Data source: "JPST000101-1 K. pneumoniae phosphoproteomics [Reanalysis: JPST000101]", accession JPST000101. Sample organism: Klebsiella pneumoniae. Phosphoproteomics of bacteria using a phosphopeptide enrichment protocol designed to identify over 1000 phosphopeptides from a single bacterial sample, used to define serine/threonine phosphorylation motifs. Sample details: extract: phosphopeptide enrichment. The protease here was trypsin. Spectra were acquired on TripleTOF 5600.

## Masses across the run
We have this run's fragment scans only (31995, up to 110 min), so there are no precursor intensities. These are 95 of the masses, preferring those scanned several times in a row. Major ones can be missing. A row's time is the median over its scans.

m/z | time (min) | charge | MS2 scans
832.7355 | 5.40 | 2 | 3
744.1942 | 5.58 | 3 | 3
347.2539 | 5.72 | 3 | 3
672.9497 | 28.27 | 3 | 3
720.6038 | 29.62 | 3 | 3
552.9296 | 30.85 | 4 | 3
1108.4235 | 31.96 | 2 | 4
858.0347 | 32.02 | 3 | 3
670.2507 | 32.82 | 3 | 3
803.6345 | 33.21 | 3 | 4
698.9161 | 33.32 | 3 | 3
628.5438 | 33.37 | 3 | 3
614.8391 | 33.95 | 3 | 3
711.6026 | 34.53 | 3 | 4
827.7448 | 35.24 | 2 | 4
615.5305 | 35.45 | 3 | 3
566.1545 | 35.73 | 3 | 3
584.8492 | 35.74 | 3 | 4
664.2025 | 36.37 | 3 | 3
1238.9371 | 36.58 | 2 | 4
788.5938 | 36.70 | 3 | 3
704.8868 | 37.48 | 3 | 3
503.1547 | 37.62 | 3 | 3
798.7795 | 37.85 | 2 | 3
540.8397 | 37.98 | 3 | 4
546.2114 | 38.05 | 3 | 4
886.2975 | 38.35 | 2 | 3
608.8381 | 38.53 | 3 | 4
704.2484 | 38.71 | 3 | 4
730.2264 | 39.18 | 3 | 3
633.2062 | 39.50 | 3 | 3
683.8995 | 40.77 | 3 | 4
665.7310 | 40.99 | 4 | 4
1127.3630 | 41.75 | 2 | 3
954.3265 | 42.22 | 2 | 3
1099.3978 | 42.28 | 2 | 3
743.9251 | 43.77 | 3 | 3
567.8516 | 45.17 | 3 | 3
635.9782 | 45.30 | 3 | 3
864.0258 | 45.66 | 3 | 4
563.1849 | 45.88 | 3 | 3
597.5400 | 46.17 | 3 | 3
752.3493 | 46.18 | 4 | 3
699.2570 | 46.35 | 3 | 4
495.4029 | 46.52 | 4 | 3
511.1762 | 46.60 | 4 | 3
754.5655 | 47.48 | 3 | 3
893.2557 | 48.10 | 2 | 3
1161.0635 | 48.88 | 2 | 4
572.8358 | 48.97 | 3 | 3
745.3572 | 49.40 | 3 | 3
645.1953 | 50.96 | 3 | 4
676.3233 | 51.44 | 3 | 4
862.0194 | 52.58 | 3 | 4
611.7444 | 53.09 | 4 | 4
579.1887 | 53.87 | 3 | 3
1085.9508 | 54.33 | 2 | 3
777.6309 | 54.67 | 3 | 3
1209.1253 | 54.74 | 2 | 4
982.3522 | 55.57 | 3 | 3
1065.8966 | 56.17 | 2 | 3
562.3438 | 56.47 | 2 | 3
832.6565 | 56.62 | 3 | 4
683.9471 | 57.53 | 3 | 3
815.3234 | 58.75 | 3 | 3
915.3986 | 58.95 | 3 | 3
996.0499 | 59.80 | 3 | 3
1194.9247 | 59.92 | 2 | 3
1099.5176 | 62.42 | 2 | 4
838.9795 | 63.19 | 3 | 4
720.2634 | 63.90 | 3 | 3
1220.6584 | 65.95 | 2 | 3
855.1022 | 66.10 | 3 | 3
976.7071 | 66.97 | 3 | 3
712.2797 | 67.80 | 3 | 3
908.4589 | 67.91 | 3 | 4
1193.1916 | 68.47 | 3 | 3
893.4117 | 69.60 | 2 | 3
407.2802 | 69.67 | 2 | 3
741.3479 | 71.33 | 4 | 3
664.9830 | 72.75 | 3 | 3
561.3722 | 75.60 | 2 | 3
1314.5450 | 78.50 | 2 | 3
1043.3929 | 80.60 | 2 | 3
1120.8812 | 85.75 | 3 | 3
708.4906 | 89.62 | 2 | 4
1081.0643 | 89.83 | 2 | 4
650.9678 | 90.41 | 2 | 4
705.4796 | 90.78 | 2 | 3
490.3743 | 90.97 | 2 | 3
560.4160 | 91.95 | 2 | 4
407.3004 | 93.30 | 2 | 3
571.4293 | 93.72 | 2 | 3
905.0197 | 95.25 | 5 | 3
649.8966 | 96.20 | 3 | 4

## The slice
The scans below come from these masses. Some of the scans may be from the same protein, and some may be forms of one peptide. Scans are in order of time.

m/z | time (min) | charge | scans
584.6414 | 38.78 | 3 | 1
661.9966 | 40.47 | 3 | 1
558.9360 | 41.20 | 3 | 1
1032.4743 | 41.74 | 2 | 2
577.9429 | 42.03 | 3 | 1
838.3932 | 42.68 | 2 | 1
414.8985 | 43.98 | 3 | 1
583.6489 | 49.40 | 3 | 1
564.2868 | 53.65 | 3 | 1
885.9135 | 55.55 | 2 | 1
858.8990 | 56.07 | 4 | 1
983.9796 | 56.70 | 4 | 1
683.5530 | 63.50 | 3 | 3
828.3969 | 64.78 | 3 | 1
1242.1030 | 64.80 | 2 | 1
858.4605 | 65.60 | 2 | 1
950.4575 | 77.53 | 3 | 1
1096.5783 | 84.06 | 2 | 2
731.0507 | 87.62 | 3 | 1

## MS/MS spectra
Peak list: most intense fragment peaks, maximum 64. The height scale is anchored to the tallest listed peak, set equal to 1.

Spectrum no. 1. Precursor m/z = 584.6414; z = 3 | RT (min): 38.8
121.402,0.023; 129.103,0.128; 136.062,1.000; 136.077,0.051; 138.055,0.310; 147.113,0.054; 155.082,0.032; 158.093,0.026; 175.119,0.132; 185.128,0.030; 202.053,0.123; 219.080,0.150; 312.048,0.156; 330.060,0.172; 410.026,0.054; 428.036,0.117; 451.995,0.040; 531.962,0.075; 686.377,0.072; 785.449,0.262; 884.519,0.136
Fragment matches: y1 +R = 175.119; y6 = 686.377; y7 +V = 785.449; y8 +V = 884.519; b2 +AM[Oxidation] = 219.080; y1-NH3 = 158.093; b2-CH4SO = 155.082
Sequence: AM[Oxidation]LAAEQHVVTPALER
Match confidence: 90%
Other possibilities: none
From: Glycerol dehydrogenase (gldA_2, A0A332K5V0)

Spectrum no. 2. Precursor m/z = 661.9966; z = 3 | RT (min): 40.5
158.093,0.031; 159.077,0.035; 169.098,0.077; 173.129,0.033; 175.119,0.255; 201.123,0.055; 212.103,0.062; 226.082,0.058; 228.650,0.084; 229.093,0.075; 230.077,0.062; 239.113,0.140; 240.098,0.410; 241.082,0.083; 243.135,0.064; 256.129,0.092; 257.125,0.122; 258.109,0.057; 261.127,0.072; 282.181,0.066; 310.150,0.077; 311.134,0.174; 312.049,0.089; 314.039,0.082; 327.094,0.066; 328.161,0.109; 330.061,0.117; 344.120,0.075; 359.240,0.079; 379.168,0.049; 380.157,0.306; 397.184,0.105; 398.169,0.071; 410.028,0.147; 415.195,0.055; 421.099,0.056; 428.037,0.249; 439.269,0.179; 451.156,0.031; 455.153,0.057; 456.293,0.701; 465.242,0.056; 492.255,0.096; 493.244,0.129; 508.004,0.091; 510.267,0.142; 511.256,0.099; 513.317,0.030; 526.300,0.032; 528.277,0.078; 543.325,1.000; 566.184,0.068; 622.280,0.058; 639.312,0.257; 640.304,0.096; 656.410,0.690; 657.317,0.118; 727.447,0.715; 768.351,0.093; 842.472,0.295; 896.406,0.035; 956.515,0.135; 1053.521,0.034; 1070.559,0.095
Fragment matches: y1 +R = 175.119; y3 +AI = 359.240; y4 +P = 456.293; y4++ = 228.650; y5 +S = 543.325; y6 +L = 656.410; y7 +A = 727.447; y8 +D = 842.472; y9 +N = 956.515; y10 +N = 1070.559; b2 +QQ = 257.125; b3 +A = 328.161; b4 +S = 415.195; b5 +L = 528.277; b6 +E = 657.317; y1-NH3 = 158.093; y4-NH3 = 439.269; y5-NH3 = 526.300; b2-H2O = 239.113; b2-NH3 = 240.098; b3-H2O = 310.150; b3-NH3 = 311.134; b4-H2O = 397.184; b4-NH3 = 398.169; b5-H2O = 510.267; b5-NH3 = 511.256; b6-H2O = 639.312; b7-H2O = 768.351; b8-H2O = 896.406; AS internal = 159.077; PA internal = 169.098; SL-CO internal = 173.129; SL internal = 201.123; NN internal = 229.093; ND internal = 230.077; LE internal = 243.135; SPA internal = 256.129; EQ internal = 258.109; PAI internal = 282.181; NND internal = 344.120
Sequence: QQASLEEQNNDALSPAIR
Match confidence: 99%
Other possibilities: none
From: Dihydrolipoyllysine-residue succinyltransferase component of 2-oxoglutarate dehydrogenase complex (odhB, A0AAW9UUF2)

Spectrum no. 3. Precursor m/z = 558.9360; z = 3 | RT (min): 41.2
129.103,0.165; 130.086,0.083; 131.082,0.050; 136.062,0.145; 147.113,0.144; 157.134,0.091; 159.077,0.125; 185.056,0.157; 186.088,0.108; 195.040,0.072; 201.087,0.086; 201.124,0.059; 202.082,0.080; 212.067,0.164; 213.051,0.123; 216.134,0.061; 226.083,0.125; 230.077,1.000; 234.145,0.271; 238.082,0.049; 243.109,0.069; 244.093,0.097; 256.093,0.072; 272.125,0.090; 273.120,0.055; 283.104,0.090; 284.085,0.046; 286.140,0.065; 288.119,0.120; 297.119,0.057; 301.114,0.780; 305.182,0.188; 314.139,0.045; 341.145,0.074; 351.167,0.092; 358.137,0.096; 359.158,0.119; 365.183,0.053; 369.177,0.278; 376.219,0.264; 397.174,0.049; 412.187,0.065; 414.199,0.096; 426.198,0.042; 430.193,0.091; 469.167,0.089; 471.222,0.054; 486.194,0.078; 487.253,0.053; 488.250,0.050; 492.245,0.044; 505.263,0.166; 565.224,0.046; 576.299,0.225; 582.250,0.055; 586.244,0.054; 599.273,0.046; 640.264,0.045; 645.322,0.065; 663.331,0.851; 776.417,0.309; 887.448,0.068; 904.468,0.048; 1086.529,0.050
Fragment matches: y1 +K = 147.113; y2 +S = 234.145; y3 +A = 305.182; y4 +A = 376.219; y5 +E = 505.263; y6 +A = 576.299; y7 +S = 663.331; y8 +L = 776.417; y9 +Q = 904.468; b2 +DN = 230.077; b3 +A = 301.114; b4 +I = 414.199; b5 +G = 471.222; b6 +D = 586.244; y1-H2O = 129.103; y1-NH3 = 130.086; y2-H2O = 216.134; y5-H2O = 487.253; y7-H2O = 645.322; y9-NH3 = 887.448; b2-H2O = 212.067; b2-NH3 = 213.051; b3-H2O = 283.104; b3-NH3 = 284.085; b4-NH3 = 397.174; b7-NH3 = 640.264; a2 = 202.082; a3 = 273.120; SA-CO internal = 131.082; SA internal = 159.077; NA internal = 186.088; AE internal = 201.087; LS internal = 201.124; NQ internal = 243.109; GDA internal = 244.093; AEA internal = 272.125; IGD internal = 286.140; SAE internal = 288.119; GDAN internal = 358.137; SAEA internal = 359.158
Sequence: DNAIGDANQLSAEAASK
Match confidence: 99%
Other possibilities: none
From: Putative cell envelope integrity inner membrane protein TolA (NCTC9140_04532, A0A377TVA2)

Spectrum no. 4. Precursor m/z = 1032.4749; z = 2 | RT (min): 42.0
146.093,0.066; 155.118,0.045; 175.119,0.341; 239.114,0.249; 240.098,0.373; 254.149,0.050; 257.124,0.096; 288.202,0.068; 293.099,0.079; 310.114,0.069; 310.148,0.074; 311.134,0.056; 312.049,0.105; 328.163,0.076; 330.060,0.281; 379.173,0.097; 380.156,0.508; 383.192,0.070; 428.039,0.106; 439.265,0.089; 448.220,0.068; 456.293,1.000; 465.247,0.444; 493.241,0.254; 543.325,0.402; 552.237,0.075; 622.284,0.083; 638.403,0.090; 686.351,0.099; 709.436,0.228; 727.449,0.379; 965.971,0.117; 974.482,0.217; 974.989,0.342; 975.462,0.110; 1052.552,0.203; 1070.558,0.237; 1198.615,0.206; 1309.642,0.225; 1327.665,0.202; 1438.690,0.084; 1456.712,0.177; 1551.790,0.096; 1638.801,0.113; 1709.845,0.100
Against scan 2, the neutral mass is about 79.97 Da heavier. Shared peaks include scan 2's b2, b3, y1, y4, y5, y7 and y10.
Fragment matches: y1 +R = 175.119; y2 +I = 288.202; y4 +PA = 456.293; y5 +S = 543.325; y7 +AL = 727.449; y10 +NND = 1070.558; y11 +Q = 1198.615; y12 +E = 1327.665; y13 +E = 1456.712; b2 +QQ = 257.124; b3 +A = 328.163; y4-NH3 = 439.265; y6-H2O = 638.403; y7-H2O = 709.436; y10-H2O = 1052.552; y12-H2O = 1309.642; y13-H2O = 1438.690; y14-H2O = 1551.790; y15-H3PO4 = 1638.801; y16-H3PO4 = 1709.845; b2-H2O = 239.114; b2-NH3 = 240.098; b3-H2O = 310.148; b3-NH3 = 311.134
Sequence: QQAS[Phospho]LEEQNNDALSPAIR
Match confidence: 99%
Other possibilities: none
From: Dihydrolipoyllysine-residue succinyltransferase component of 2-oxoglutarate dehydrogenase complex (odhB, A0AAW9UUF2)

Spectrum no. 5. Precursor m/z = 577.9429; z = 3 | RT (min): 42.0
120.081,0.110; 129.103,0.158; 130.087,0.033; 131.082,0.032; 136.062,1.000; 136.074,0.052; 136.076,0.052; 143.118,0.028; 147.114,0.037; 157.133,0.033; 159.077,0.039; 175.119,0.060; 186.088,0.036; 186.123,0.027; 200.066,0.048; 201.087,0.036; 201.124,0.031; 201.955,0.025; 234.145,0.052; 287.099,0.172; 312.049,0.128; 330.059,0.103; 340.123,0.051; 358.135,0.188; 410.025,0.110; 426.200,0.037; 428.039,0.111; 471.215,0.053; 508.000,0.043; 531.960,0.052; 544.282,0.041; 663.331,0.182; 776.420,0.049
Fragment matches: y1 +K = 147.114; y2 +S = 234.145; y7 = 663.331; y8 +L = 776.420; b2 +[Carbamidomethyl]-DN = 287.099; b3 +A = 358.135; b4 +I = 471.215; y1-H2O = 129.103; y1-NH3 = 130.087; b3-H2O = 340.123
Sequence: [Carbamidomethyl]-DNAIGDANQLSAEAASK
Match confidence: 35%
Other possibilities: none
From: Putative cell envelope integrity inner membrane protein TolA (NCTC9140_04532, A0A377TVA2), if the peptide is right

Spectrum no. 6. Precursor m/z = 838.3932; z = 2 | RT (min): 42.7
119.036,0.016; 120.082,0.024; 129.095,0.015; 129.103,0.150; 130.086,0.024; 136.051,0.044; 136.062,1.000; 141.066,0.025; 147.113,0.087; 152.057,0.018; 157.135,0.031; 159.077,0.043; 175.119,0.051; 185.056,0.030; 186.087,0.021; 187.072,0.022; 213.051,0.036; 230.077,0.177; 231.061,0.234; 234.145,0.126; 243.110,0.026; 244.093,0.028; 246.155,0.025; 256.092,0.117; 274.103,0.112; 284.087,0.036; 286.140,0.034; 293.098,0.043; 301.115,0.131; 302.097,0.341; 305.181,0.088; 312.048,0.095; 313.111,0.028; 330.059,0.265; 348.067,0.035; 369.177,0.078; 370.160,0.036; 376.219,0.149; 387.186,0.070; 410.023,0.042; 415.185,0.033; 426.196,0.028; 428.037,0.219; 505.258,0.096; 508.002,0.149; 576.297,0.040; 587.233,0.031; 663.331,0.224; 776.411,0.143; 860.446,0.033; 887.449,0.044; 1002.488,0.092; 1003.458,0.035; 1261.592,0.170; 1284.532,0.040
Against scan 3, this peptide measures about 0.99 Da heavier. Shared peaks include that scan's y1, y2, y3, y4, y5, y6, y7 and y8. Shifted by that mass: scan 3's b2 to 231.061, b3 to 302.097, b4 to 415.185, b6 to 587.233.
Fragment matches: y1 +K = 147.113; y2 +S = 234.145; y3 +A = 305.181; y4 +A = 376.219; y5 +E = 505.258; y6 +A = 576.297; y7 +S = 663.331; y8 +L = 776.411; y13 = 1261.592; b2 +DN[Deamidated] = 231.061; b3 +A = 302.097; b4 +I = 415.185; b6 +GD = 587.233; y1-H2O = 129.103; y1-NH3 = 130.086; y9-NH3 = 887.449; b2-H2O = 213.051; b3-H2O = 284.087; a3 = 274.103; a4 = 387.186; GDA internal = 244.093; IGD internal = 286.140; DAN internal = 301.115
Sequence: DN[Deamidated]AIGDANQLSAEAASK
Match confidence: 95%
Other possibilities: none
From: Putative cell envelope integrity inner membrane protein TolA (NCTC9140_04532, A0A377TVA2)

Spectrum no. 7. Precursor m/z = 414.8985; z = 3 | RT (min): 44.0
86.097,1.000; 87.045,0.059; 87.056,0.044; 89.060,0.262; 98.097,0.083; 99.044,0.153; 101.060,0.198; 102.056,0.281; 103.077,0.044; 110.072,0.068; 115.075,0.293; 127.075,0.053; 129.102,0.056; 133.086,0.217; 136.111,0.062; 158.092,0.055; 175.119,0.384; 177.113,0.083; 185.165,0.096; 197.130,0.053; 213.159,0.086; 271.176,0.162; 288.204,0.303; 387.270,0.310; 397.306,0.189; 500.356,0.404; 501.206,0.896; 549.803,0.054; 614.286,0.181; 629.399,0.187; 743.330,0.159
Fragment matches: y1 +R = 175.119; y2 +L = 288.204; y3 +V = 387.270; y4 +L = 500.356; y5 +E = 629.399; b4 = 501.206; b5 +I = 614.286; b6 +E = 743.330; y1-NH3 = 158.092; y2-NH3 = 271.176; b2-H2O++ = 127.075; a1 = 87.056; LV-CO internal = 185.165; LV internal = 213.159; immonium L/I = 86.097; immonium E = 102.056
Sequence: NRDDIELVLR
Match confidence: 99%
Other possibilities: none
From: GDP-L-fucose synthase (wcaG, Q5KQY4)

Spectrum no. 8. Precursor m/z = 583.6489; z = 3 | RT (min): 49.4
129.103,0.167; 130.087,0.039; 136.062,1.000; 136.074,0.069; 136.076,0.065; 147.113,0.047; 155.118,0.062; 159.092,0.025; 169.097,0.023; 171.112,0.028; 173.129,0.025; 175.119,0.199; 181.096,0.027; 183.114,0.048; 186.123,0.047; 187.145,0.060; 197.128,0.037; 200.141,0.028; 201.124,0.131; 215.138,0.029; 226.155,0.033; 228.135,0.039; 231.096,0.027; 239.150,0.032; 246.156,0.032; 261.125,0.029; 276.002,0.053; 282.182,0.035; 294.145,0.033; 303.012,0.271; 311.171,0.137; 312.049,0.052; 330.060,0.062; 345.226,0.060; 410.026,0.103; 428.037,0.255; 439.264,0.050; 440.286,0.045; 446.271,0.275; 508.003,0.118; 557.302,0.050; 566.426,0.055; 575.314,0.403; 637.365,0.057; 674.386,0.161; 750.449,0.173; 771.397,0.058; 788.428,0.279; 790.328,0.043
Fragment matches: y1 +R = 175.119; y2 +A = 246.156; y3 +V = 345.226; y4 +T = 446.271; y5 +E = 575.314; y6 +V = 674.386; y7 +N = 788.428; y5-H2O = 557.302; y7-NH3 = 771.397; b2-H3PO4 = 183.114; b3-H3PO4 = 311.171; b4-H3PO4 = 439.264; b6-H3PO4 = 637.365; b7-H3PO4 = 750.449; KPTI internal = 440.286
Sequence: S[Phospho]LQKPTILNVETVAR
Match confidence: 80%
Other possibilities: SLQKPT[Phospho]ILNVETVAR, 15%
These differ only in where the modification sits.
From: ADP compounds hydrolase NudE (nudE_1, A0A2X3CMK7)

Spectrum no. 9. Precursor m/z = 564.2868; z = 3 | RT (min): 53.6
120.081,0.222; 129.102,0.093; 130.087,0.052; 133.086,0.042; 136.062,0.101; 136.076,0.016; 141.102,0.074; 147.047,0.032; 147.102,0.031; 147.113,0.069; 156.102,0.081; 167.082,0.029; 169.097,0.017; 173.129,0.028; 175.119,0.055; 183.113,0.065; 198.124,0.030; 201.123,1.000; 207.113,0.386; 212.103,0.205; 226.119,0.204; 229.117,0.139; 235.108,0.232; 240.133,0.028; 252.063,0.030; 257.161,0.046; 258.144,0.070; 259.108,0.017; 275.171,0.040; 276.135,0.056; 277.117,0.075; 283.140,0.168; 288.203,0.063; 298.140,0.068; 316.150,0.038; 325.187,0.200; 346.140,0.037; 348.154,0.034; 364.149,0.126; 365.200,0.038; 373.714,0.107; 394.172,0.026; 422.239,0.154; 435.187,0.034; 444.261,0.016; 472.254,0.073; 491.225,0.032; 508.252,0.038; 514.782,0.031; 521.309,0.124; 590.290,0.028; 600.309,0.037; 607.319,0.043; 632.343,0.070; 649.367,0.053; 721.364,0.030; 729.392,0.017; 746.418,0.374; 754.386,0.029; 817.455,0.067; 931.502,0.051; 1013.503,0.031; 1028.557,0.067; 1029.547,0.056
Fragment matches: y1 +K = 147.113; y2 +Q = 275.171; y3 +F = 422.239; y4 +V = 521.309; y5 +Q = 649.367; y5++ = 325.187; y6 +P = 746.418; y6++ = 373.714; y7 +A = 817.455; y8 +N = 931.502; y9 +P = 1028.557; y9++ = 514.782; b2 +DI = 229.117; b3 +S = 316.150; y1-H2O = 129.102; y1-NH3 = 130.087; y2-H2O = 257.161; y2-NH3 = 258.144; y5-NH3 = 632.343; y6-NH3 = 729.392; y6-NH3++ = 365.200; b3-H2O = 298.140; a2 = 201.123; AP-CO internal = 141.102; AP internal = 169.097; PQ-CO internal = 198.124; SF-CO internal = 207.113; PN internal = 212.103; PQ internal = 226.119; SF internal = 235.108; FE-H2O internal = 259.108; FQ internal = 276.135; FE internal = 277.117; APN internal = 283.140; SFE-H2O internal = 346.140; FEA internal = 348.154; SFE internal = 364.149; SFEA internal = 435.187; PQVF internal = 472.254; PNAPQ internal = 508.252; PNAPQV internal = 607.319; immonium F = 120.081
Sequence: DISFEAPNAPQVFQK
Match confidence: 99%
Other possibilities: none
From: Protein-export protein SecB (secB, A6TFK4)

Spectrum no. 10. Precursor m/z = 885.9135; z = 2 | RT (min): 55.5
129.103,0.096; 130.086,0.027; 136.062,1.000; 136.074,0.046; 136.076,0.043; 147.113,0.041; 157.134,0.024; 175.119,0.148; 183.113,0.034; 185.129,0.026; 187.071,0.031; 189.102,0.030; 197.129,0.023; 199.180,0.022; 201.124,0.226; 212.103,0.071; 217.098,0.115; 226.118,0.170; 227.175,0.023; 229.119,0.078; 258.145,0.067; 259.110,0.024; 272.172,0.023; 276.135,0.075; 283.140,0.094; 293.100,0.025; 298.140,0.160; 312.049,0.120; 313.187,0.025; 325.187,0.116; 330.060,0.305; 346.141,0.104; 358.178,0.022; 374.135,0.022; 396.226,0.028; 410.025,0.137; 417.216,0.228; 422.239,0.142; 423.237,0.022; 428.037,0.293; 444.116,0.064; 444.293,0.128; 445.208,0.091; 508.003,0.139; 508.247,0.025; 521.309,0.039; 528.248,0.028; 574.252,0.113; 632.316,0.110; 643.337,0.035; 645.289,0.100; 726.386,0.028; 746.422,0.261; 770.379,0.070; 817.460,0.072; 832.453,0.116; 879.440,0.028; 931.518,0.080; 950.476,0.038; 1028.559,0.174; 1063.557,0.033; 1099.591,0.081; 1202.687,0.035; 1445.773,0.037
Relative to scan 9, this peptide measures about 79.97 Da heavier. Shared peaks include that scan's b2, y1, y3, y4, y6, y7 and y9.
Fragment matches: y1 +K = 147.113; y3 +FQ = 422.239; y4 +V = 521.309; y6 +PQ = 746.422; y7 +A = 817.460; y9 +PN = 1028.559; y10 +A = 1099.591; b2 +DI = 229.119; y1-H2O = 129.103; y1-NH3 = 130.086; y2-NH3 = 258.145; b3-H3PO4 = 298.140; b4-H3PO4 = 445.208; b5-H3PO4 = 574.252; b6-H3PO4 = 645.289; a2 = 201.124; APN internal = 283.140; PQV internal = 325.187; APQV internal = 396.226; S[Phospho]FE internal = 444.116
Sequence: DIS[Phospho]FEAPNAPQVFQK
Match confidence: 99%
Other possibilities: none
From: Protein-export protein SecB (secB, A6TFK4)

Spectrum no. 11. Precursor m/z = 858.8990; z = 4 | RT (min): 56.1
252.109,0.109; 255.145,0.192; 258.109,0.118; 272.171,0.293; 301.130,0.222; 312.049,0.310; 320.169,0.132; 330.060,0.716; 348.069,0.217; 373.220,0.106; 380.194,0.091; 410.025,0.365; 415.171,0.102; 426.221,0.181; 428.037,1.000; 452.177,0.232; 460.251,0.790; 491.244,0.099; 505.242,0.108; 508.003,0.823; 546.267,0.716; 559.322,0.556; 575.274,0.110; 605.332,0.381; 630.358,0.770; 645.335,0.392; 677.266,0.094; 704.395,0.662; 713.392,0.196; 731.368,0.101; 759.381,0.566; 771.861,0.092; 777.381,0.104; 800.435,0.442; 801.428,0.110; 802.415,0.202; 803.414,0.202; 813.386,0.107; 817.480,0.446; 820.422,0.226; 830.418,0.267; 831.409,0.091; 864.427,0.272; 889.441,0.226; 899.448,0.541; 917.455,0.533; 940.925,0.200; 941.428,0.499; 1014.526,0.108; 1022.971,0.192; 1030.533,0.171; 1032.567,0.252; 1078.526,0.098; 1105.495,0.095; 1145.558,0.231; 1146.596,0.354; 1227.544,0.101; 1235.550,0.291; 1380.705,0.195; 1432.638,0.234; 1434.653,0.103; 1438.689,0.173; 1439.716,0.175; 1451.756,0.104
Fragment matches: y2 +PR = 272.171; y3 +T = 373.220; y4 +S = 460.251; y5 +V = 559.322; y6 +A = 630.358; y8 +SM[Oxidation] = 864.427; y10 +DV = 1078.526; b2 +RY = 320.169; b4 +PE = 546.267; b5 +V = 645.335; b6 +N = 759.381; b6++ = 380.194; b7 +A = 830.418; b8 +S = 917.455; b9 +I = 1030.533; b10 +D = 1145.558; b13 +GDD = 1432.638; b18++ = 1022.971; b21++ +YFD = 1235.550; y2-NH3 = 255.145; y7-CH4SO = 713.392; y10-CH4SO = 1014.526; y13-CH4SO = 1438.689; b7-NH3 = 813.386; b8-H2O = 899.448; HN internal = 252.109; YH internal = 301.130; YHN internal = 415.171
Sequence: RYPEVNASIDGDDVVYHNYFDVSM[Oxidation]AVSTPR
Match confidence: 99%
Other possibilities: none
From: Dihydrolipoyllysine-residue succinyltransferase component of 2-oxoglutarate dehydrogenase complex (odhB, A0AAW9UUF2)

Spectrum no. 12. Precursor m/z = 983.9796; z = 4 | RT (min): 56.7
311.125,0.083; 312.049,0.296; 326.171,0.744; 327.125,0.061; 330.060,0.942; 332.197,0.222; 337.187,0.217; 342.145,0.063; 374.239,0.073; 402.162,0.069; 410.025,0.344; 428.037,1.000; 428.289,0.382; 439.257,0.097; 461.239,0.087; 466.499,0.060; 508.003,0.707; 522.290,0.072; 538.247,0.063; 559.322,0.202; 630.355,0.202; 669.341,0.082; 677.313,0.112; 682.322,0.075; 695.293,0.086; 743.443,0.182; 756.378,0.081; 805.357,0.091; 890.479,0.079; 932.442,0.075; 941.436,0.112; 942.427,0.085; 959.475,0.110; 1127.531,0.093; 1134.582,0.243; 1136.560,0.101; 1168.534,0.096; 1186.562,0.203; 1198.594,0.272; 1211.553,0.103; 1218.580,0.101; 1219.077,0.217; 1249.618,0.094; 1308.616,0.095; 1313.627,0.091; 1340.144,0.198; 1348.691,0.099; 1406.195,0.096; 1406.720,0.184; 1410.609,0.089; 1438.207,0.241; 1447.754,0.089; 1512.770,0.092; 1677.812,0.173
Fragment matches: no ion series assigned
Sequence: no peptide assigned

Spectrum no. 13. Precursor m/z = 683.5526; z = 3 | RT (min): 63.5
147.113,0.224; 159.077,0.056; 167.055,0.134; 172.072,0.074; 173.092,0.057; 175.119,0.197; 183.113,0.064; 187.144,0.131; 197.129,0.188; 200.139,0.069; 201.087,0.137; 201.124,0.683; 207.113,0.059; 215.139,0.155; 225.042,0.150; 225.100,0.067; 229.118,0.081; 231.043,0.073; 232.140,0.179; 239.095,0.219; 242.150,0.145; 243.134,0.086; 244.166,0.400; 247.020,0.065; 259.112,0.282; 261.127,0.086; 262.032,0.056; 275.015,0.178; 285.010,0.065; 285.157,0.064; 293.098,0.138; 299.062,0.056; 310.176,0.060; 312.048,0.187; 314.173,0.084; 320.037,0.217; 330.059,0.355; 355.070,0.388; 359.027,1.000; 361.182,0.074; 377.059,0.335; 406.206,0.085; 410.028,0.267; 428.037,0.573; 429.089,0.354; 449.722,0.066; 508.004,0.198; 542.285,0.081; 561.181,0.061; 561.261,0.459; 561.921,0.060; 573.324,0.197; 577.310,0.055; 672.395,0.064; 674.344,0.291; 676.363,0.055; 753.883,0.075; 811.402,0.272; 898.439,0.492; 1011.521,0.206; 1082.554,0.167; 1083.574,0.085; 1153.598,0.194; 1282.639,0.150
Fragment matches: no ion series assigned
Sequence: no confident match

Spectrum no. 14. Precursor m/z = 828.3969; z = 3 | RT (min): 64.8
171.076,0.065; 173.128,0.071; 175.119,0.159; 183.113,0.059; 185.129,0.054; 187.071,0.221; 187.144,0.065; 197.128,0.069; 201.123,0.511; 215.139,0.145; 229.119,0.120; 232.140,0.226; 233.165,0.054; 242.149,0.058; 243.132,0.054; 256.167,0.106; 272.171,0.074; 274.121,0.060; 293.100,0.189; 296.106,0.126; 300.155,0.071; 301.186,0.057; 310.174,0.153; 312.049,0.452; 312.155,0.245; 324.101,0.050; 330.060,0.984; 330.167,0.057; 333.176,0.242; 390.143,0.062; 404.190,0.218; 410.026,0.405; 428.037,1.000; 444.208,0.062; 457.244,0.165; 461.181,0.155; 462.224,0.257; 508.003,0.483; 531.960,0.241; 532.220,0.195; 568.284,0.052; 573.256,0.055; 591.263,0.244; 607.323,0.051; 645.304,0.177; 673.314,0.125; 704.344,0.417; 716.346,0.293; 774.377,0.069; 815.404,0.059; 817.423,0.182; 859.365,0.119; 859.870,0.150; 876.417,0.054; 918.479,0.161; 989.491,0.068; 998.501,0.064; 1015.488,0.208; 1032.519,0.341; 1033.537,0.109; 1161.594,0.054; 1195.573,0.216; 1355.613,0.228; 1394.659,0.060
Fragment matches: y3 +GEK = 333.176; y4 +E = 462.224; y5 +E = 591.263; y6 +L = 704.344; y7 +L = 817.423; y8 +T = 918.479; y9 +N = 1032.519; y10 +Y = 1195.573; y11 +C[Carbamidomethyl] = 1355.613; b3 +C[Carbamidomethyl]TQ = 390.143; b4 +A = 461.181; b5 +A = 532.220; b6 +L = 645.304; b7 +A = 716.346; b10 +LGE = 1015.488; y4-H2O = 444.208; y5-H2O = 573.256; ALG internal = 242.149; AAL internal = 256.167; LGE internal = 300.155
Sequence: C[Carbamidomethyl]TQAALALGELC[Carbamidomethyl]YNTLLEEGEK
Match confidence: 99%
Other possibilities: none
From: Glycerol dehydrogenase (gldA_2, A0A332K5V0)

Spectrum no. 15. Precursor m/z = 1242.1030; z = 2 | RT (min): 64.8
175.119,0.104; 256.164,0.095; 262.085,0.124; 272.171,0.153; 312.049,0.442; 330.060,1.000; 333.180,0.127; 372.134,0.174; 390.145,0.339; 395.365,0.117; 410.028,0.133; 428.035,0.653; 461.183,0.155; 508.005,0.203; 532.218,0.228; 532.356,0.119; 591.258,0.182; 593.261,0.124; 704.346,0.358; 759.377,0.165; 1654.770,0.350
The same neutral mass as scan 14, at another charge and at about the same time. The peaks in common include scan 14's b3, b4, b5, y3, y5 and y6.
Fragment matches: y3 +GEK = 333.180; y5 +EE = 591.258; y6 +L = 704.346; y14 = 1654.770; b2 +C[Carbamidomethyl]T = 262.085; b3 +Q = 390.145; b4 +A = 461.183; b5 +A = 532.218; b3-H2O = 372.134; AAL internal = 256.164
Sequence: C[Carbamidomethyl]TQAALALGELC[Carbamidomethyl]YNTLLEEGEK
Match confidence: 90%
Other possibilities: none
From: Glycerol dehydrogenase (gldA_2, A0A332K5V0)

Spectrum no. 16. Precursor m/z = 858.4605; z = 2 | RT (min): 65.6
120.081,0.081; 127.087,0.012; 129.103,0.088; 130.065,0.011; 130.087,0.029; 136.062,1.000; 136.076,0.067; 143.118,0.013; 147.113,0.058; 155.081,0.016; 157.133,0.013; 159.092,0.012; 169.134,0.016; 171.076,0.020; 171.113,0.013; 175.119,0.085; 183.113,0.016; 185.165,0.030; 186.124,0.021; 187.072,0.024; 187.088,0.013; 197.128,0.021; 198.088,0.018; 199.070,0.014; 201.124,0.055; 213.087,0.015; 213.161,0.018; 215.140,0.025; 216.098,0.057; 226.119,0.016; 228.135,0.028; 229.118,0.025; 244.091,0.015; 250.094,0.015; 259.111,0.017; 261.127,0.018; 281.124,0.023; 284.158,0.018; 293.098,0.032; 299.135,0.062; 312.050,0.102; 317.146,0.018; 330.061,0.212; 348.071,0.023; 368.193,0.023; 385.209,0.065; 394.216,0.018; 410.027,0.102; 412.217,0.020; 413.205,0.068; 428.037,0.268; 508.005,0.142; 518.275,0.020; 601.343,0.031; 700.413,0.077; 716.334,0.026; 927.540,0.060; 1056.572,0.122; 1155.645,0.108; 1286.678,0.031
Fragment matches: y1 +R = 175.119; y5 = 601.343; y6 +V = 700.413; y8 +NL = 927.540; y9 +E = 1056.572; y10 +V = 1155.645; y11 +M = 1286.678; b2 +QS = 216.098; b3 +T = 317.146; b2-H2O = 198.088; b2-NH3 = 199.070; b3-H2O = 299.135; b4-H2O = 412.217; b4-NH3 = 413.205
Sequence: QSTLMVENLVQNLAR
Match confidence: 99%
Other possibilities: none
From: 5'-methylthioadenosine/S-adenosylhomocysteine nucleosidase (mtnN, A6T4W3)

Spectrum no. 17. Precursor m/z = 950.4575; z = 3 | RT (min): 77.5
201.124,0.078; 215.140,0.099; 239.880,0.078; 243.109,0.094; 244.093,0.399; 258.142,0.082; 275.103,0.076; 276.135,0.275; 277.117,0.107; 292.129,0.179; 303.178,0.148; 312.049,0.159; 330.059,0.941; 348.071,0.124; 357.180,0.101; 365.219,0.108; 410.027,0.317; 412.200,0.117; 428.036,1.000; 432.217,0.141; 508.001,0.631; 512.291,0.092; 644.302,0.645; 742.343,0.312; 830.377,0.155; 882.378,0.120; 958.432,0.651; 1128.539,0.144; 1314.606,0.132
Fragment matches: y2 +QR = 303.178; y3 +E = 432.217; y5 +PD = 644.302; y6 +W = 830.377; y8 +GA = 958.432; y10 +GI = 1128.539; b7 = 742.343; PGPL internal = 365.219; PWQ internal = 412.200
Sequence: DDPGPLFPWQQLAQQGIGAWPDEQR
Match confidence: 90%
Other possibilities: none
From: N-acetylmuramoyl-L-alanine amidase (amiD, A0A331DZK9)

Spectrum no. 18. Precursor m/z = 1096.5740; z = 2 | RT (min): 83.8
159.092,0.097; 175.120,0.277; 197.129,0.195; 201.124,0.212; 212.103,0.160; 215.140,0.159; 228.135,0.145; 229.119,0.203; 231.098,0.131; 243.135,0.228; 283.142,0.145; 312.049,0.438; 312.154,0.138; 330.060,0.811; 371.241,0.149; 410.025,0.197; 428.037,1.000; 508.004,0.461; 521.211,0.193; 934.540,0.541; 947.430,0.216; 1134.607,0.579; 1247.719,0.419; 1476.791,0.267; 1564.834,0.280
Fragment matches: y1 +R = 175.120; y8 = 934.540; y10 +AE = 1134.607; y11 +L = 1247.719; y13 +TQ = 1476.791; b2 +LD = 229.119; a2 = 201.124
Sequence: LDLDTASTQLAEGVYEVVLR
Match confidence: 90%
Other possibilities: none
From: Protein-export protein SecB (secB, A6TFK4)

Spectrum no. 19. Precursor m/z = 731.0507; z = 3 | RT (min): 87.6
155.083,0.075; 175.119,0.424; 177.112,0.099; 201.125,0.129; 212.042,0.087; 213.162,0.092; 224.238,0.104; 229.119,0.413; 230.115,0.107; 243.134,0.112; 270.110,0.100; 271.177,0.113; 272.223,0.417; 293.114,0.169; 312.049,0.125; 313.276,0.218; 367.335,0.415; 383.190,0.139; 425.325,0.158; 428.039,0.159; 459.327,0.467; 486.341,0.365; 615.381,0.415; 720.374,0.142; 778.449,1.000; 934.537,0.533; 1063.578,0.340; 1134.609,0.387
Fragment matches: y1 +R = 175.119; y4 +VVL = 486.341; y5 +E = 615.381; y6 +Y = 778.449; y8 +GV = 934.537; y9 +E = 1063.578; y10 +A = 1134.609; y2-NH3 = 271.177; LD-CO internal = 201.125; VL internal = 213.162; LD internal = 229.119; TQ internal = 230.115; YE internal = 293.114
Sequence: LNLDTASTQLAEGVYEVVLR
Match confidence: 90%
Other possibilities: none
From: a variant or close relative of Protein-export protein SecB (secB, A6TFK4)

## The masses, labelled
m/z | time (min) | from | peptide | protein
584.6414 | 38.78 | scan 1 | AM[Oxidation]LAAEQHVVTPALER | Glycerol dehydrogenase (A0A332K5V0)
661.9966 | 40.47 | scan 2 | QQASLEEQNNDALSPAIR | odhB
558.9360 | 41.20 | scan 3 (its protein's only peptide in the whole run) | DNAIGDANQLSAEAASK | Putative cell envelope integrity inner membrane protein TolA (A0A377TVA2) (rests on one peptide)
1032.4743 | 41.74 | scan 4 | QQAS[Phospho]LEEQNNDALSPAIR | odhB
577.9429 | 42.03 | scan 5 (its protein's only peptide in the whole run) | [Carbamidomethyl]-DNAIGDANQLSAEAASK (only a guess) | Putative cell envelope integrity inner membrane protein TolA (A0A377TVA2), if the peptide is right (rests on one peptide)
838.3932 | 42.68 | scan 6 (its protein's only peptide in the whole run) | DN[Deamidated]AIGDANQLSAEAASK | Putative cell envelope integrity inner membrane protein TolA (A0A377TVA2) (rests on one peptide)
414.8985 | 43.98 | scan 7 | NRDDIELVLR | wcaG
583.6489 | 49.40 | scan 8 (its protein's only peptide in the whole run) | S[Phospho]LQKPTILNVETVAR (site uncertain) | ADP compounds hydrolase NudE (A0A2X3CMK7) (rests on one peptide)
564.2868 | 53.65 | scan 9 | DISFEAPNAPQVFQK | secB
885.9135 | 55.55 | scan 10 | DIS[Phospho]FEAPNAPQVFQK | secB
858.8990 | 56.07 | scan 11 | RYPEVNASIDGDDVVYHNYFDVSM[Oxidation]AVSTPR | odhB
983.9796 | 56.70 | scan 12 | unassigned | -
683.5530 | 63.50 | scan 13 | unassigned | -
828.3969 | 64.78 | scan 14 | C[Carbamidomethyl]TQAALALGELC[Carbamidomethyl]YNTLLEEGEK | Glycerol dehydrogenase (A0A332K5V0)
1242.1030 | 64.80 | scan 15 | C[Carbamidomethyl]TQAALALGELC[Carbamidomethyl]YNTLLEEGEK | Glycerol dehydrogenase (A0A332K5V0)
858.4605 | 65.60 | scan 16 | QSTLMVENLVQNLAR | mtnN
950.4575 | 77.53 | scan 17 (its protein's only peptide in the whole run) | DDPGPLFPWQQLAQQGIGAWPDEQR | amiD (rests on one peptide)
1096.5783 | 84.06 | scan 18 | LDLDTASTQLAEGVYEVVLR | secB
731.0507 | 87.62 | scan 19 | LNLDTASTQLAEGVYEVVLR | a variant or close relative of secB

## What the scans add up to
- Scans 1, 14 and 15: 2 peptides of Glycerol dehydrogenase (gldA_2, A0A332K5V0). These scans cover residues 195-232 of its 367 residues.
- Scans 2, 4 and 11: 2 peptides of Dihydrolipoyllysine-residue succinyltransferase component of 2-oxoglutarate dehydrogenase complex (odhB, A0AAW9UUF2). These scans cover residues 102-119 and 261-290 of its 418 residues.
- Scans 9, 10, 18 and 19: 3 peptides of Protein-export protein SecB (secB, A6TFK4) or of its close relatives.